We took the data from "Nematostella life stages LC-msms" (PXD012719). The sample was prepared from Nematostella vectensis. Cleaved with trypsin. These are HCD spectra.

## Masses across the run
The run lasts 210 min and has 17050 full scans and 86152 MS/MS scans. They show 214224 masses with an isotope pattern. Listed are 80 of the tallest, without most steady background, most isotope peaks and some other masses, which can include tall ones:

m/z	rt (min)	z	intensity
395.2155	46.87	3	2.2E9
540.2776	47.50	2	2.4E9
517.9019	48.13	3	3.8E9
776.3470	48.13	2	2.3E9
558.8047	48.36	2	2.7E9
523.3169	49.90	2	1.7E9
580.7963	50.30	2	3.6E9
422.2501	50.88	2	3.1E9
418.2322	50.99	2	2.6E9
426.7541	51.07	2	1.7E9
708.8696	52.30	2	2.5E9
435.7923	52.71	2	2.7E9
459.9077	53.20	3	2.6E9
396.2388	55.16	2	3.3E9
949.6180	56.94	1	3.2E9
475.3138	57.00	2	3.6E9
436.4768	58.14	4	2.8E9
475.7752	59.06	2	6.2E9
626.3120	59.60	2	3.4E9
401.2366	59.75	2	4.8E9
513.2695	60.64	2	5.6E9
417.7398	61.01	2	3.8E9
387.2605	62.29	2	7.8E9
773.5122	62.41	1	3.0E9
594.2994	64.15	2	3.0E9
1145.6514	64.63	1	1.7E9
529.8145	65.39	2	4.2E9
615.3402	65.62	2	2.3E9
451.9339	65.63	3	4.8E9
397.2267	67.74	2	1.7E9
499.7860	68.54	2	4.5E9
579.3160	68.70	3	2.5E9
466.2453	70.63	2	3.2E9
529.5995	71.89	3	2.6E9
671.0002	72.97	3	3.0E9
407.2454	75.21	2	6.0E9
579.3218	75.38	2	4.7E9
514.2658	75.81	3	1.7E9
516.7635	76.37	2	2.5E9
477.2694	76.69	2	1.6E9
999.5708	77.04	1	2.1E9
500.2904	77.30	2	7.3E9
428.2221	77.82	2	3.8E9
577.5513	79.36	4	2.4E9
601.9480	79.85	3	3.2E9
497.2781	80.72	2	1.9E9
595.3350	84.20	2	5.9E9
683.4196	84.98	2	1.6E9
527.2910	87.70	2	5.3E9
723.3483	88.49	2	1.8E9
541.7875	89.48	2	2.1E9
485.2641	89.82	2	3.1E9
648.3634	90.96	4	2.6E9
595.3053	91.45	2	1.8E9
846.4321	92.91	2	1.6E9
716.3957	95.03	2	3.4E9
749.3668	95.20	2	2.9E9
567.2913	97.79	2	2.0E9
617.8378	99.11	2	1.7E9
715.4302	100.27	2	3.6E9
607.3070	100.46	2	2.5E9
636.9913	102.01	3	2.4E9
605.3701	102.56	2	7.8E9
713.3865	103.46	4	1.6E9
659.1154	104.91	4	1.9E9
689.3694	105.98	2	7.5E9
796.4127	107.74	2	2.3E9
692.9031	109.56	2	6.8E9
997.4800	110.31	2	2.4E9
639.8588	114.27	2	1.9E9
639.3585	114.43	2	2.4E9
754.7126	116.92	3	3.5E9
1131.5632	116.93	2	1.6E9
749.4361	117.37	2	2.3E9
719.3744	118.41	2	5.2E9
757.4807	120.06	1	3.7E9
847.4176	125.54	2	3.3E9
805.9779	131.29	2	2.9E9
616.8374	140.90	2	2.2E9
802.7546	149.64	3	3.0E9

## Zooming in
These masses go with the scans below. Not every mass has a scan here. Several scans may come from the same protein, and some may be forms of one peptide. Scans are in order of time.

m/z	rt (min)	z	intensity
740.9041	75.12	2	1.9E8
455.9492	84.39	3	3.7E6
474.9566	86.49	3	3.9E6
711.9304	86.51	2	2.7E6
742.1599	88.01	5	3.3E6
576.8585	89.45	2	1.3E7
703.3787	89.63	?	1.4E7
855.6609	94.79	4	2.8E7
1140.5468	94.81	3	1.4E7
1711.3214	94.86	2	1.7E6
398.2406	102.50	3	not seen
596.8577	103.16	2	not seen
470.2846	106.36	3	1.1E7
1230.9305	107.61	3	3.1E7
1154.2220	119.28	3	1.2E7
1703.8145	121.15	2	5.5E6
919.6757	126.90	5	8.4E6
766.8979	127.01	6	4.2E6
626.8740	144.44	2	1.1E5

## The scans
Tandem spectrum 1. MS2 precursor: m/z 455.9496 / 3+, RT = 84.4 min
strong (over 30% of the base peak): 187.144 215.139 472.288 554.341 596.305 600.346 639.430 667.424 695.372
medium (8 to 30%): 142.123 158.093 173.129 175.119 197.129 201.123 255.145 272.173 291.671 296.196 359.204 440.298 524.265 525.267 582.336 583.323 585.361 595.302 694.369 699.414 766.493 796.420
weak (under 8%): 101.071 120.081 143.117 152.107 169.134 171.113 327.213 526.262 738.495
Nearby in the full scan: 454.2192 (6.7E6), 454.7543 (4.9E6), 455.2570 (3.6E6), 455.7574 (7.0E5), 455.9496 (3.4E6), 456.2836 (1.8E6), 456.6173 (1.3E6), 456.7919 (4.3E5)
Ranking:
* RGILNLVQISPR (99%)
Protein: Vitellogenin (NEMVEDRAFT_v1g205229, A7S177)
Fragment annotation:
immonium Q 101.07
internal GI-CO 143.12
y1-NH3 158.09
internal GI 171.11
internal IS-CO 173.13
y1 175.12
internal IS 201.12
y2-NH3 255.15
y2 272.17
y5-H2O++ 291.67
b3 327.21
y3 359.20
b4 440.30
y4 472.29
b5 554.34
y5-H2O 582.34
y5-NH3 583.32
y5 600.35
a6 639.43
b6 667.42
y6 699.41
a7 738.50
b7 766.49

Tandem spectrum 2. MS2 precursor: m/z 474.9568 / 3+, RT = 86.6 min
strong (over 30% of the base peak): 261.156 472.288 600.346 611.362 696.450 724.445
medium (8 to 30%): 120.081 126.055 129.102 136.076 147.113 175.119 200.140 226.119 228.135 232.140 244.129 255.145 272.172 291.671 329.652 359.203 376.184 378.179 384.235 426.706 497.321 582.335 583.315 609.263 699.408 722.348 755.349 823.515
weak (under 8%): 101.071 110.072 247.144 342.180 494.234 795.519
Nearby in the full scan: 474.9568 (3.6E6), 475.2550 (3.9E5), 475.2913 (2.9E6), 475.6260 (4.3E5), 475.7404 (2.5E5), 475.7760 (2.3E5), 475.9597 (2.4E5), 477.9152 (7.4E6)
Relative to scan 1, the neutral mass is about 57.02 Da heavier. The peaks in common include scan 1's y1, y2, y3, y4, y5 and y6. Shifted by that mass: that scan's b3 to 384.24, b4 to 497.32, b5 to 611.36, b6 to 724.45, b7 to 823.52.
Ranking:
* (+57.02)-RGILNLVQISPR (65%)
Protein: Vitellogenin (NEMVEDRAFT_v1g205229, A7S177), if the peptide is right
Fragment annotation:
immonium Q 101.07
y1 175.12
y4-NH3++ 228.14
y2-NH3 255.15
y2 272.17
y5-H2O++ 291.67
y3-NH3 342.18
y3 359.20
b3 384.24
y4 472.29
b4 497.32
y5-H2O 582.34
y5-NH3 583.32
y5 600.35
b5 611.36
a6 696.45
y6 699.41
b6 724.45
a7 795.52
b7 823.52

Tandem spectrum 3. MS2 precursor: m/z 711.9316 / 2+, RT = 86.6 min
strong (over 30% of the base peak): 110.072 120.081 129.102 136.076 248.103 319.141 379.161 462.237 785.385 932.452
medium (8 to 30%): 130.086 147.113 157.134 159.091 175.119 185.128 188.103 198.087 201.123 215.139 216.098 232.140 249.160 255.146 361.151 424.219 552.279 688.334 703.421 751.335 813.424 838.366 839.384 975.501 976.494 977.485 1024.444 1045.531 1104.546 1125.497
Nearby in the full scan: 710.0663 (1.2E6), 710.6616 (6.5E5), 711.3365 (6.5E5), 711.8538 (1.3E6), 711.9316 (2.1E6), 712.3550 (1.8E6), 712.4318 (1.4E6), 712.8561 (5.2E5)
Ranking: not identified

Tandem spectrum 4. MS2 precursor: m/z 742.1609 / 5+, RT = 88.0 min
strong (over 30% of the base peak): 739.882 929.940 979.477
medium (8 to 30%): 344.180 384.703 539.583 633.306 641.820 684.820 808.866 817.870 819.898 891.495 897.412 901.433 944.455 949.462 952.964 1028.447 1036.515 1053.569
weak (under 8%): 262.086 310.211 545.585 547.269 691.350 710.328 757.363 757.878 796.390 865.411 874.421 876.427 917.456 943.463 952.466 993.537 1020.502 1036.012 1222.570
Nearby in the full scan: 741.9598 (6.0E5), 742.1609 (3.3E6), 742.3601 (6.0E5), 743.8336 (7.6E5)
Ranking:
* TKHENSVFTVM(+15.99)ENTLVGYC(+57.02)PVTYTTLNERER with an M+2 precursor (90%)
Protein: Vitellogenin (NEMVEDRAFT_v1g205229, A7S177)
Fragment annotation:
b14+++ 545.59
y10-NH3++ 633.31
y10++ 641.82
y11++ 691.35
b12++ 710.33
y12++ 739.88
b7 796.39
b14-H2O++ 808.87
b14++ 817.87
y13++ 819.90
b15-H2O++ 865.41
b15++ 874.42
y14++ 901.43
y15++ 929.94
b8 943.46
b17++ 952.47
b17++ 13C 952.96
y16++ 979.48
y17++ 1036.01
y17++ 13C 1036.52

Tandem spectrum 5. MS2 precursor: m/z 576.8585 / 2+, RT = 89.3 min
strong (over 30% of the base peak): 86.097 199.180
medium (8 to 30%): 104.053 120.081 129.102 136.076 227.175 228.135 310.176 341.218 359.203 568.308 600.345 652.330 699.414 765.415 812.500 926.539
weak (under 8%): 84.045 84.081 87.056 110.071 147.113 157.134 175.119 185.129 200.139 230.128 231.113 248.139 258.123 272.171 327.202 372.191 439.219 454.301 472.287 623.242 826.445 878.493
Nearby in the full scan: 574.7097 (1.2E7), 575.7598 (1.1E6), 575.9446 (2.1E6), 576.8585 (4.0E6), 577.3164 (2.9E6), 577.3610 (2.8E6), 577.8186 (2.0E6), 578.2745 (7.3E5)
Relative to scan 1, the neutral mass is about 213.12 Da lighter. Shared peaks include scan 1's y1, y2, y3, y4, y5 and y6. Shifted by that mass: scan 1's b4 to 227.18 (b2 here), b5 to 341.22 (b3 here), b6 to 454.30 (b4 here).
Ranking:
* ILNLVQISPR (99%)
Protein: Vitellogenin (NEMVEDRAFT_v1g205229, A7S177)
Fragment annotation:
immonium Q-NH3 84.05
immonium L/I 86.10
immonium N 87.06
y1 175.12
a2 199.18
internal LN-CO 200.14
b2 227.18
internal LN 228.14
y2 272.17
internal NLV 327.20
b3 341.22
y3 359.20
b4 454.30
y4 472.29
y5 600.35
y6 699.41
y7 812.50
y8 926.54

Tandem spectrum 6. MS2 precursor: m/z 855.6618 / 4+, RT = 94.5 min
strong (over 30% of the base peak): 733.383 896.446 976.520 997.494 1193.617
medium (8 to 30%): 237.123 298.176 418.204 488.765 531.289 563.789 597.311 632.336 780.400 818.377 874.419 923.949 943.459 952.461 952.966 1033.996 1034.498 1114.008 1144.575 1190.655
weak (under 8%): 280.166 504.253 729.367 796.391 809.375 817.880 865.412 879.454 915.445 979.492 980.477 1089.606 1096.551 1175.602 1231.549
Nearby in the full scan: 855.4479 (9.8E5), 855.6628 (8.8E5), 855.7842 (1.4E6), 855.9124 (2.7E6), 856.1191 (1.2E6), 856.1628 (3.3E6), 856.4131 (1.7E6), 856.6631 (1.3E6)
Ranking:
* TKHENSVFTVM(+15.99)ENTLVGYC(+57.02)PVTYTTLNER (99%)
Protein: Vitellogenin (NEMVEDRAFT_v1g205229, A7S177)
Fragment annotation:
internal PVT-H2O 280.17
internal PVT 298.18
y3 418.20
y4 531.29
y10++ 597.31
y5 632.34
y6 733.38
b7 796.39
b14++ 817.88
b14++ 13C 818.38
b15-H2O++ 865.41
b15++ 874.42
y7 896.45
b16-NH3++ 915.45
b16++ 923.95
b8 943.46
b17++ 952.46
b17++ 13C 952.97
y8-H2O 979.49
y8-NH3 980.48
y8 997.49
b18++ 1034.00
b18++ 13C 1034.50
y9 1096.55
b19++ 1114.01
y10-H2O 1175.60
y10 1193.62

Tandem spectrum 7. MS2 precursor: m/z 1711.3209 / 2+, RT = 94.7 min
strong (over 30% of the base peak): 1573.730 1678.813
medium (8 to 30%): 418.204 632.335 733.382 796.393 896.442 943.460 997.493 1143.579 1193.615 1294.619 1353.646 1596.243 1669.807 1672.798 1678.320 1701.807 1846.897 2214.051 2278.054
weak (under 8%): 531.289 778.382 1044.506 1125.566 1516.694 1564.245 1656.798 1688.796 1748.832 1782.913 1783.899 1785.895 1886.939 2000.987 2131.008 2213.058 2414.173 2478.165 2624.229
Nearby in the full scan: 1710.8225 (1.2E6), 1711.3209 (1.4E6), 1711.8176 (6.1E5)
Ranking:
* TKHENSVFTVM(+15.99)ENTLVGYC(+57.02)PVTYTTLNER with an M+2 precursor (95%)
Protein: Vitellogenin (NEMVEDRAFT_v1g205229, A7S177)
Fragment annotation:
y3 418.20
y4 531.29
y5 632.34
y6 733.38
b7-H2O 778.38
b7 796.39
y7 896.44
b8 943.46
y8 997.49
b9 1044.51
b10-H2O 1125.57
b10 1143.58
y10 1193.62
y11 1353.65
y12 1516.69
y13 1573.73
y14 1672.80
precursor-CH4SO++ 1678.32
precursor-CH4SO++ 13C 1678.81
precursor-NH3++ 1701.81
y15 1785.90
b16 1846.90
y16 1886.94
y17 2000.99
y19-CH4SO 2213.06
y19-CH4SO 13C 2214.05
y22 2624.23

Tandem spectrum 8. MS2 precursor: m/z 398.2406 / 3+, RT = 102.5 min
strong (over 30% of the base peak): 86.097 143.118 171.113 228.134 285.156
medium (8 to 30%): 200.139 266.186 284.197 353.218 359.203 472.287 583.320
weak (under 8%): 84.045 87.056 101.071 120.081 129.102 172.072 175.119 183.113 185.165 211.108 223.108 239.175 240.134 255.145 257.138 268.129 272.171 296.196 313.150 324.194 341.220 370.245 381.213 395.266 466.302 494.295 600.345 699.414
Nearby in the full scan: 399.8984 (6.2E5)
Ranking: unassigned

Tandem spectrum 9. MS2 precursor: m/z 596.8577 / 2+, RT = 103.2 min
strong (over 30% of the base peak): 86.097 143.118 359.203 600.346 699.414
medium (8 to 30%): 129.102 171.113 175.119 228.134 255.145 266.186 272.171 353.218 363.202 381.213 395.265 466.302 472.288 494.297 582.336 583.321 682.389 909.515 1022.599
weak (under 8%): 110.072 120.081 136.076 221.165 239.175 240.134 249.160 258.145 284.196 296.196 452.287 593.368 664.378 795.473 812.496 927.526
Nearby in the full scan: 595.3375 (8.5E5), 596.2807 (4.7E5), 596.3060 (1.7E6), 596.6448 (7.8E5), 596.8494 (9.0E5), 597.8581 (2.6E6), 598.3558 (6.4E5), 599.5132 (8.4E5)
Against scan 5, this peptide measures about 40.00 Da heavier. Recurring here: that scan's y1, y2, y3, y4, y5, y6 and y7. Moved by the same mass: scan 5's b3 to 381.21 (b4 here), b4 to 494.30 (b5 here).
Ranking:
* GILN(-17.03)LVQISPR (90%)
Protein: Vitellogenin (NEMVEDRAFT_v1g205229, A7S177)
Fragment annotation:
immonium L/I 86.10
a2 143.12
b2 171.11
y1 175.12
internal VQ 228.13
y2-NH3 255.15
b3-H2O 266.19
y2 272.17
b3 284.20
a4 353.22
y3 359.20
b4-H2O 363.20
b4 381.21
a5 466.30
y4 472.29
b5 494.30
y5-H2O 582.34
y5-NH3 583.32
b6 593.37
y5 600.35
y6-NH3 682.39
y6 699.41
y7-NH3 795.47
y7 812.50
y8 909.52
y9 1022.60

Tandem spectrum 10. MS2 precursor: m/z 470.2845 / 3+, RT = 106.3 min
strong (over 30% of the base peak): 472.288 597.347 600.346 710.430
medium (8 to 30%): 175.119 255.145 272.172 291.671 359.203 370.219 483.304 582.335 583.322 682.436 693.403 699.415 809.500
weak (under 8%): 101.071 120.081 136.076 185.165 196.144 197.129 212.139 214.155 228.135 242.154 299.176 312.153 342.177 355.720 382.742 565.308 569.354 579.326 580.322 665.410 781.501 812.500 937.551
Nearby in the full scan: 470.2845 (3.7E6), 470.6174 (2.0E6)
Against scan 1, this peptide measures about 43.00 Da heavier. The peaks in common include that scan's y1, y2, y3, y4, y5 and y6. Moved by the same mass: that scan's b3 to 370.22, b4 to 483.30, b5 to 597.35, b6 to 710.43, b7 to 809.50.
Ranking:
* (+43.01)-RGILNLVQISPR (80%)
Protein: Vitellogenin (NEMVEDRAFT_v1g205229, A7S177), if the peptide is right
Fragment annotation:
immonium Q 101.07
y1 175.12
y4-NH3++ 228.14
b4++ 242.15
y2-NH3 255.15
y2 272.17
y5-H2O++ 291.67
b5++ 299.18
y3-NH3 342.18
b6++ 355.72
y3 359.20
b3 370.22
y4 472.29
b4 483.30
a5 569.35
b5-NH3 580.32
y5-H2O 582.34
y5-NH3 583.32
b5 597.35
y5 600.35
a6 682.44
b6-NH3 693.40
y6 699.42
b6 710.43
a7 781.50
b7 809.50
y7 812.50
b8 937.55

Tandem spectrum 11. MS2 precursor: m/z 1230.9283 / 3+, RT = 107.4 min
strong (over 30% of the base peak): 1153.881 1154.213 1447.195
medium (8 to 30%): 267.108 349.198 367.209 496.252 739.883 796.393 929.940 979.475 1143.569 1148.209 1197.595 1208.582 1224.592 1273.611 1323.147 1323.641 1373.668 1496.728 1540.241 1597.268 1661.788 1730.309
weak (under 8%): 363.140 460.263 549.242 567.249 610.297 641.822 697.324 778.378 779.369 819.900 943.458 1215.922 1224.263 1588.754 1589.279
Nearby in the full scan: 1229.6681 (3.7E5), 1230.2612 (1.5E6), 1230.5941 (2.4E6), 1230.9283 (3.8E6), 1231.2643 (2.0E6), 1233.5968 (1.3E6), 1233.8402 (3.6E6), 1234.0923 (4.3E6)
Ranking:
* TKHENSVFTVMENTLVGYC(+57.02)PVTYTTLNERER with an M+2 precursor (99%)
Protein: Vitellogenin (NEMVEDRAFT_v1g205229, A7S177)
Fragment annotation:
internal HE 267.11
b3-H2O 349.20
b3 367.21
y3 460.26
b4 496.25
b5 610.30
y10++ 641.82
b6 697.32
y12++ 739.88
b7-H2O 778.38
b7-NH3 779.37
b7 796.39
y13++ 819.90
y15++ 929.94
b8 943.46
y16++ 979.48
b10 1143.57
y29+++ 1153.88
y29+++ 13C 1154.21
precursor-H2O+++ 1224.26
precursor-NH3+++ 1224.59
y21++ 1273.61
y22++ 1323.15
y22++ 13C 1323.64
y23++ 1373.67
y24++ 1447.20
y25++ 1496.73
y26++ 1540.24
y27-NH3++ 1588.75
y27++ 1597.27
y28++ 1661.79
y29++ 1730.31

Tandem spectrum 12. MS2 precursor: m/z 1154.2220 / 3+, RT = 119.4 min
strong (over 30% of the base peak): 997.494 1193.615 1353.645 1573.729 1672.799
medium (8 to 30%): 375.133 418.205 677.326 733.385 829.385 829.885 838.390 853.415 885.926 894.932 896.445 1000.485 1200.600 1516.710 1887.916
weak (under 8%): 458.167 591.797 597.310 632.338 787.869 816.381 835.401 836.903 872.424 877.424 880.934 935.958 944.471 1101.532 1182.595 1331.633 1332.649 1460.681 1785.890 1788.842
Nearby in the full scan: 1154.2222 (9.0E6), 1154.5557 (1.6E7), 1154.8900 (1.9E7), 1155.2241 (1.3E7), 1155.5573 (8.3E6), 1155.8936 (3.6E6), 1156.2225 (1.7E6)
Against scan 6, this peptide measures about 41.03 Da heavier. Shared peaks include scan 6's y3, y5, y6, y7, y8, y10 and y10++. Moved by the same mass, divided by the ion's charge: scan 6's b14++ to 838.39, b15++ to 894.93, b16++ to 944.47.
Ranking:
* (+57.02)-TKHENSVFTVMENTLVGYC(+57.02)PVTYTTLNER (50%)
* TKH(+57.02)ENSVFTVMENTLVGYC(+57.02)PVTYTTLNER (10%)
* TK(+57.02)HENSVFTVMENTLVGYC(+57.02)PVTYTTLNER (10%)
The doubt is over which residue is modified.
Protein: Vitellogenin (NEMVEDRAFT_v1g205229, A7S177), if the peptide is right
Fragment annotation under the best match:
internal MEN 375.13
y3 418.21
b10-H2O++ 591.80
y10++ 597.31
y5 632.34
y11++ 677.33
y6 733.39
b13++ 787.87
b14-H2O++ 829.39
b14-H2O++ 13C 829.89
b7-H2O 835.40
y14++ 836.90
b14++ 838.39
b7 853.42
b15-H2O++ 885.93
b15++ 894.93
y7 896.45
b16-NH3++ 935.96
b16++ 944.47
y8 997.49
b8 1000.49
b9 1101.53
b10-H2O 1182.60
y10 1193.62
b10 1200.60
b11 1331.63
y11 1353.65
b12 1460.68
y12 1516.71
y13 1573.73
y14 1672.80
y15 1785.89
b15 1788.84
b16 1887.92

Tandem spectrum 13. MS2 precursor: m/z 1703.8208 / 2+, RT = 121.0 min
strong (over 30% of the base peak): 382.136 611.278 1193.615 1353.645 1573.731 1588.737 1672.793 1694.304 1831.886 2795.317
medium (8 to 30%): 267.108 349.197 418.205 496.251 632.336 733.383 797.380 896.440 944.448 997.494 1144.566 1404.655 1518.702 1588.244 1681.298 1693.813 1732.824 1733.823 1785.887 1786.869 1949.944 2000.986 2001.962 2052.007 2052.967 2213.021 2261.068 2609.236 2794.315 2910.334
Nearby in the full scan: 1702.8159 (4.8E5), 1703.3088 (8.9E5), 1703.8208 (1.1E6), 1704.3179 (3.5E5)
Ranking:
* TKHEN(+0.98)SVFTVMENTLVGYC(+57.02)PVTYTTLNER with an M+2 precursor (90%)
Protein: Vitellogenin (NEMVEDRAFT_v1g205229, A7S177)
Fragment annotation:
internal HE 267.11
b3-H2O 349.20
internal HEN(+0.98) 382.14
y3 418.21
b4 496.25
b5 611.28
y5 632.34
y6 733.38
b7 797.38
y7 896.44
b8 944.45
y8 997.49
b10 1144.57
y10 1193.62
y11 1353.65
b12 1404.66
b13 1518.70
y13 1573.73
y27++ 1588.24
y27++ 13C 1588.74
y14 1672.79
precursor-H2O++ 1693.81
precursor-NH3++ 1694.30
b15 1732.82
b15 13C 1733.82
y15 1785.89
b16 1831.89
y17 2000.99
y19 2261.07
y24 2794.32
y24 13C 2795.32

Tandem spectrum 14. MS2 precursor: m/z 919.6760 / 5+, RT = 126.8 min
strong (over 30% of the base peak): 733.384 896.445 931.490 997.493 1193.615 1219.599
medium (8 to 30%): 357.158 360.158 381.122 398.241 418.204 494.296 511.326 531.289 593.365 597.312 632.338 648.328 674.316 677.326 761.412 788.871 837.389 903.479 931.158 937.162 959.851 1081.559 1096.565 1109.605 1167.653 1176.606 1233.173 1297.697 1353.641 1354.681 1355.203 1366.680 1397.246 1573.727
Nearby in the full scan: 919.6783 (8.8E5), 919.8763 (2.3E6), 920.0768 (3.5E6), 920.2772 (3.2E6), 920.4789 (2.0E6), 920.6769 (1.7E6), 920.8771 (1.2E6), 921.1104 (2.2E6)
Against scan 6, the neutral mass is about 1174.73 Da heavier. Recurring here: scan 6's y4, y5, y6, y7, y8, y9, y10 and y10++.
Ranking:
* GILNLVQISPRTKHENSVFTVMENTLVGYC(+57.02)PVTYTTLNER (90%)
Protein: Vitellogenin (NEMVEDRAFT_v1g205229, A7S177)
Fragment annotation:
internal C(+57.02)PV 357.16
internal VME 360.16
internal GYC(+57.02) 381.12
b4 398.24
y3 418.20
b5-NH3 494.30
b5 511.33
y4 531.29
b6-NH3 593.37
y10++ 597.31
y5 632.34
y11++ 677.33
y6 733.38
y7 896.45
b24+++ 903.48
b25+++ 937.16
y8 997.49
y9 1096.57
b20-NH3++ 1109.61
b21++ 1167.65
y10-NH3 1176.61
y10 1193.62
y31+++ 1219.60
b22++ 1233.17
b23++ 1297.70
y11 1353.64
y13 1573.73

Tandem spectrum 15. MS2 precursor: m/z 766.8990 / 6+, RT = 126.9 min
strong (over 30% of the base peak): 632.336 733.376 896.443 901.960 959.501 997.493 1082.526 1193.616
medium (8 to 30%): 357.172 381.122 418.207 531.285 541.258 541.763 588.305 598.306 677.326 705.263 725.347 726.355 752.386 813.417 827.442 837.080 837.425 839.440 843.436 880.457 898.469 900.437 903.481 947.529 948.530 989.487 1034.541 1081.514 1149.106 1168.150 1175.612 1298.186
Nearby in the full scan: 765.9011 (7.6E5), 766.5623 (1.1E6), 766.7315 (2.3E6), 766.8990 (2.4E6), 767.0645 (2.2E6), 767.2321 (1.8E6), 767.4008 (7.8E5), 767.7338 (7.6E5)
Ranking:
* GILNLVQISPRTKHENSVFTVMENTLVGYC(+57.02)PVTYTTLNER with an M+2 precursor (25%)
* GILN(+0.98)LVQISPRTKHENSVFTVMENTLVGYC(+57.02)PVTYTTLNER with an M+1 precursor (15%)
* GILNLVQISPRTKHEN(+0.98)SVFTVMENTLVGYC(+57.02)PVTYTTLNER with an M+1 precursor (15%)
Either deamidation, or the instrument picked a heavier isotope.
Protein: Vitellogenin (NEMVEDRAFT_v1g205229, A7S177), if the peptide is right
Fragment annotation under the best match:
internal GYC(+57.02) 381.12
y3 418.21
y4 531.29
y10-H2O++ 588.31
y5 632.34
y11++ 677.33
y6 733.38
y7 896.44
b24+++ 903.48
y8 997.49
y10-H2O 1175.61
y10 1193.62

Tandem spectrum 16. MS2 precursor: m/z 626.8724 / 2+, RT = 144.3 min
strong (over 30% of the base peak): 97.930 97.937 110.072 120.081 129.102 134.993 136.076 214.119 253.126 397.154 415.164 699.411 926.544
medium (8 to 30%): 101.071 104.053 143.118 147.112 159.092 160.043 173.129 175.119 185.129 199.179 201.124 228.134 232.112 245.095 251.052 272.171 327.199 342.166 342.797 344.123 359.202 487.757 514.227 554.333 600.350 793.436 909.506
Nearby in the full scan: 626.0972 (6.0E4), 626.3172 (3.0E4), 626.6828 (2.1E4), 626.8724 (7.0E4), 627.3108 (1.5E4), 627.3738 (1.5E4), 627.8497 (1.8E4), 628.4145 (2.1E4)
Compared with scan 9, this peptide measures about 60.03 Da heavier. The peaks in common include scan 9's y1, y2, y3, y5 and y6. Moved by the same mass: that scan's b5 to 554.33.
Ranking:
* (+43.01)-GILNLVQISPR (85%)
Protein: Vitellogenin (NEMVEDRAFT_v1g205229, A7S177)
Fragment annotation:
immonium Q 101.07
y1 175.12
b2 214.12
y2 272.17
b3 327.20
y3 359.20
b5 554.33
y5 600.35
y6 699.41
y8-NH3 909.51
y8 926.54

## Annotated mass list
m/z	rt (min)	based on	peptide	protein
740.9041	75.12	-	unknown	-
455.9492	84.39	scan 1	RGILNLVQISPR	Vitellogenin (A7S177)
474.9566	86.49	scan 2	(+57.02)-RGILNLVQISPR (uncertain)	Vitellogenin (A7S177), if the peptide is right
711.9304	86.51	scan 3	unknown	-
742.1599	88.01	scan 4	TKHENSVFTVM(+15.99)ENTLVGYC(+57.02)PVTYTTLNERER with an M+2 precursor	Vitellogenin (A7S177)
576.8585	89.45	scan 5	ILNLVQISPR	Vitellogenin (A7S177)
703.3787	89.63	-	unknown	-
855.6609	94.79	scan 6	TKHENSVFTVM(+15.99)ENTLVGYC(+57.02)PVTYTTLNER	Vitellogenin (A7S177)
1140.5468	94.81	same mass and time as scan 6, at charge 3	TKHENSVFTVM(+15.99)ENTLVGYC(+57.02)PVTYTTLNER	Vitellogenin (A7S177)
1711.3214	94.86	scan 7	TKHENSVFTVM(+15.99)ENTLVGYC(+57.02)PVTYTTLNER with an M+2 precursor	Vitellogenin (A7S177)
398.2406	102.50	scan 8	unknown	-
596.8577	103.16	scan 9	GILN(-17.03)LVQISPR	Vitellogenin (A7S177)
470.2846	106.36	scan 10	(+43.01)-RGILNLVQISPR (uncertain)	Vitellogenin (A7S177), if the peptide is right
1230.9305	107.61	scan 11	TKHENSVFTVMENTLVGYC(+57.02)PVTYTTLNERER with an M+2 precursor	Vitellogenin (A7S177)
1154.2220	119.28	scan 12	(+57.02)-TKHENSVFTVMENTLVGYC(+57.02)PVTYTTLNER (uncertain)	Vitellogenin (A7S177), if the peptide is right
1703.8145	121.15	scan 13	TKHEN(+0.98)SVFTVMENTLVGYC(+57.02)PVTYTTLNER with an M+2 precursor	Vitellogenin (A7S177)
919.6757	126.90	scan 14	GILNLVQISPRTKHENSVFTVMENTLVGYC(+57.02)PVTYTTLNER	Vitellogenin (A7S177)
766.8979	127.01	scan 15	GILNLVQISPRTKHENSVFTVMENTLVGYC(+57.02)PVTYTTLNER with an M+2 precursor (only a guess)	Vitellogenin (A7S177), if the peptide is right
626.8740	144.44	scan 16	(+43.01)-GILNLVQISPR	Vitellogenin (A7S177)

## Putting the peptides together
- Scans 1, 4, 5, 6, 7, 9, 11, 13, 14 and 16: 6 peptides of Vitellogenin (NEMVEDRAFT_v1g205229, A7S177). These scans cover residues 205-247 of its 1488 residues. Scans 2, 10, 12 and 15 may belong here too.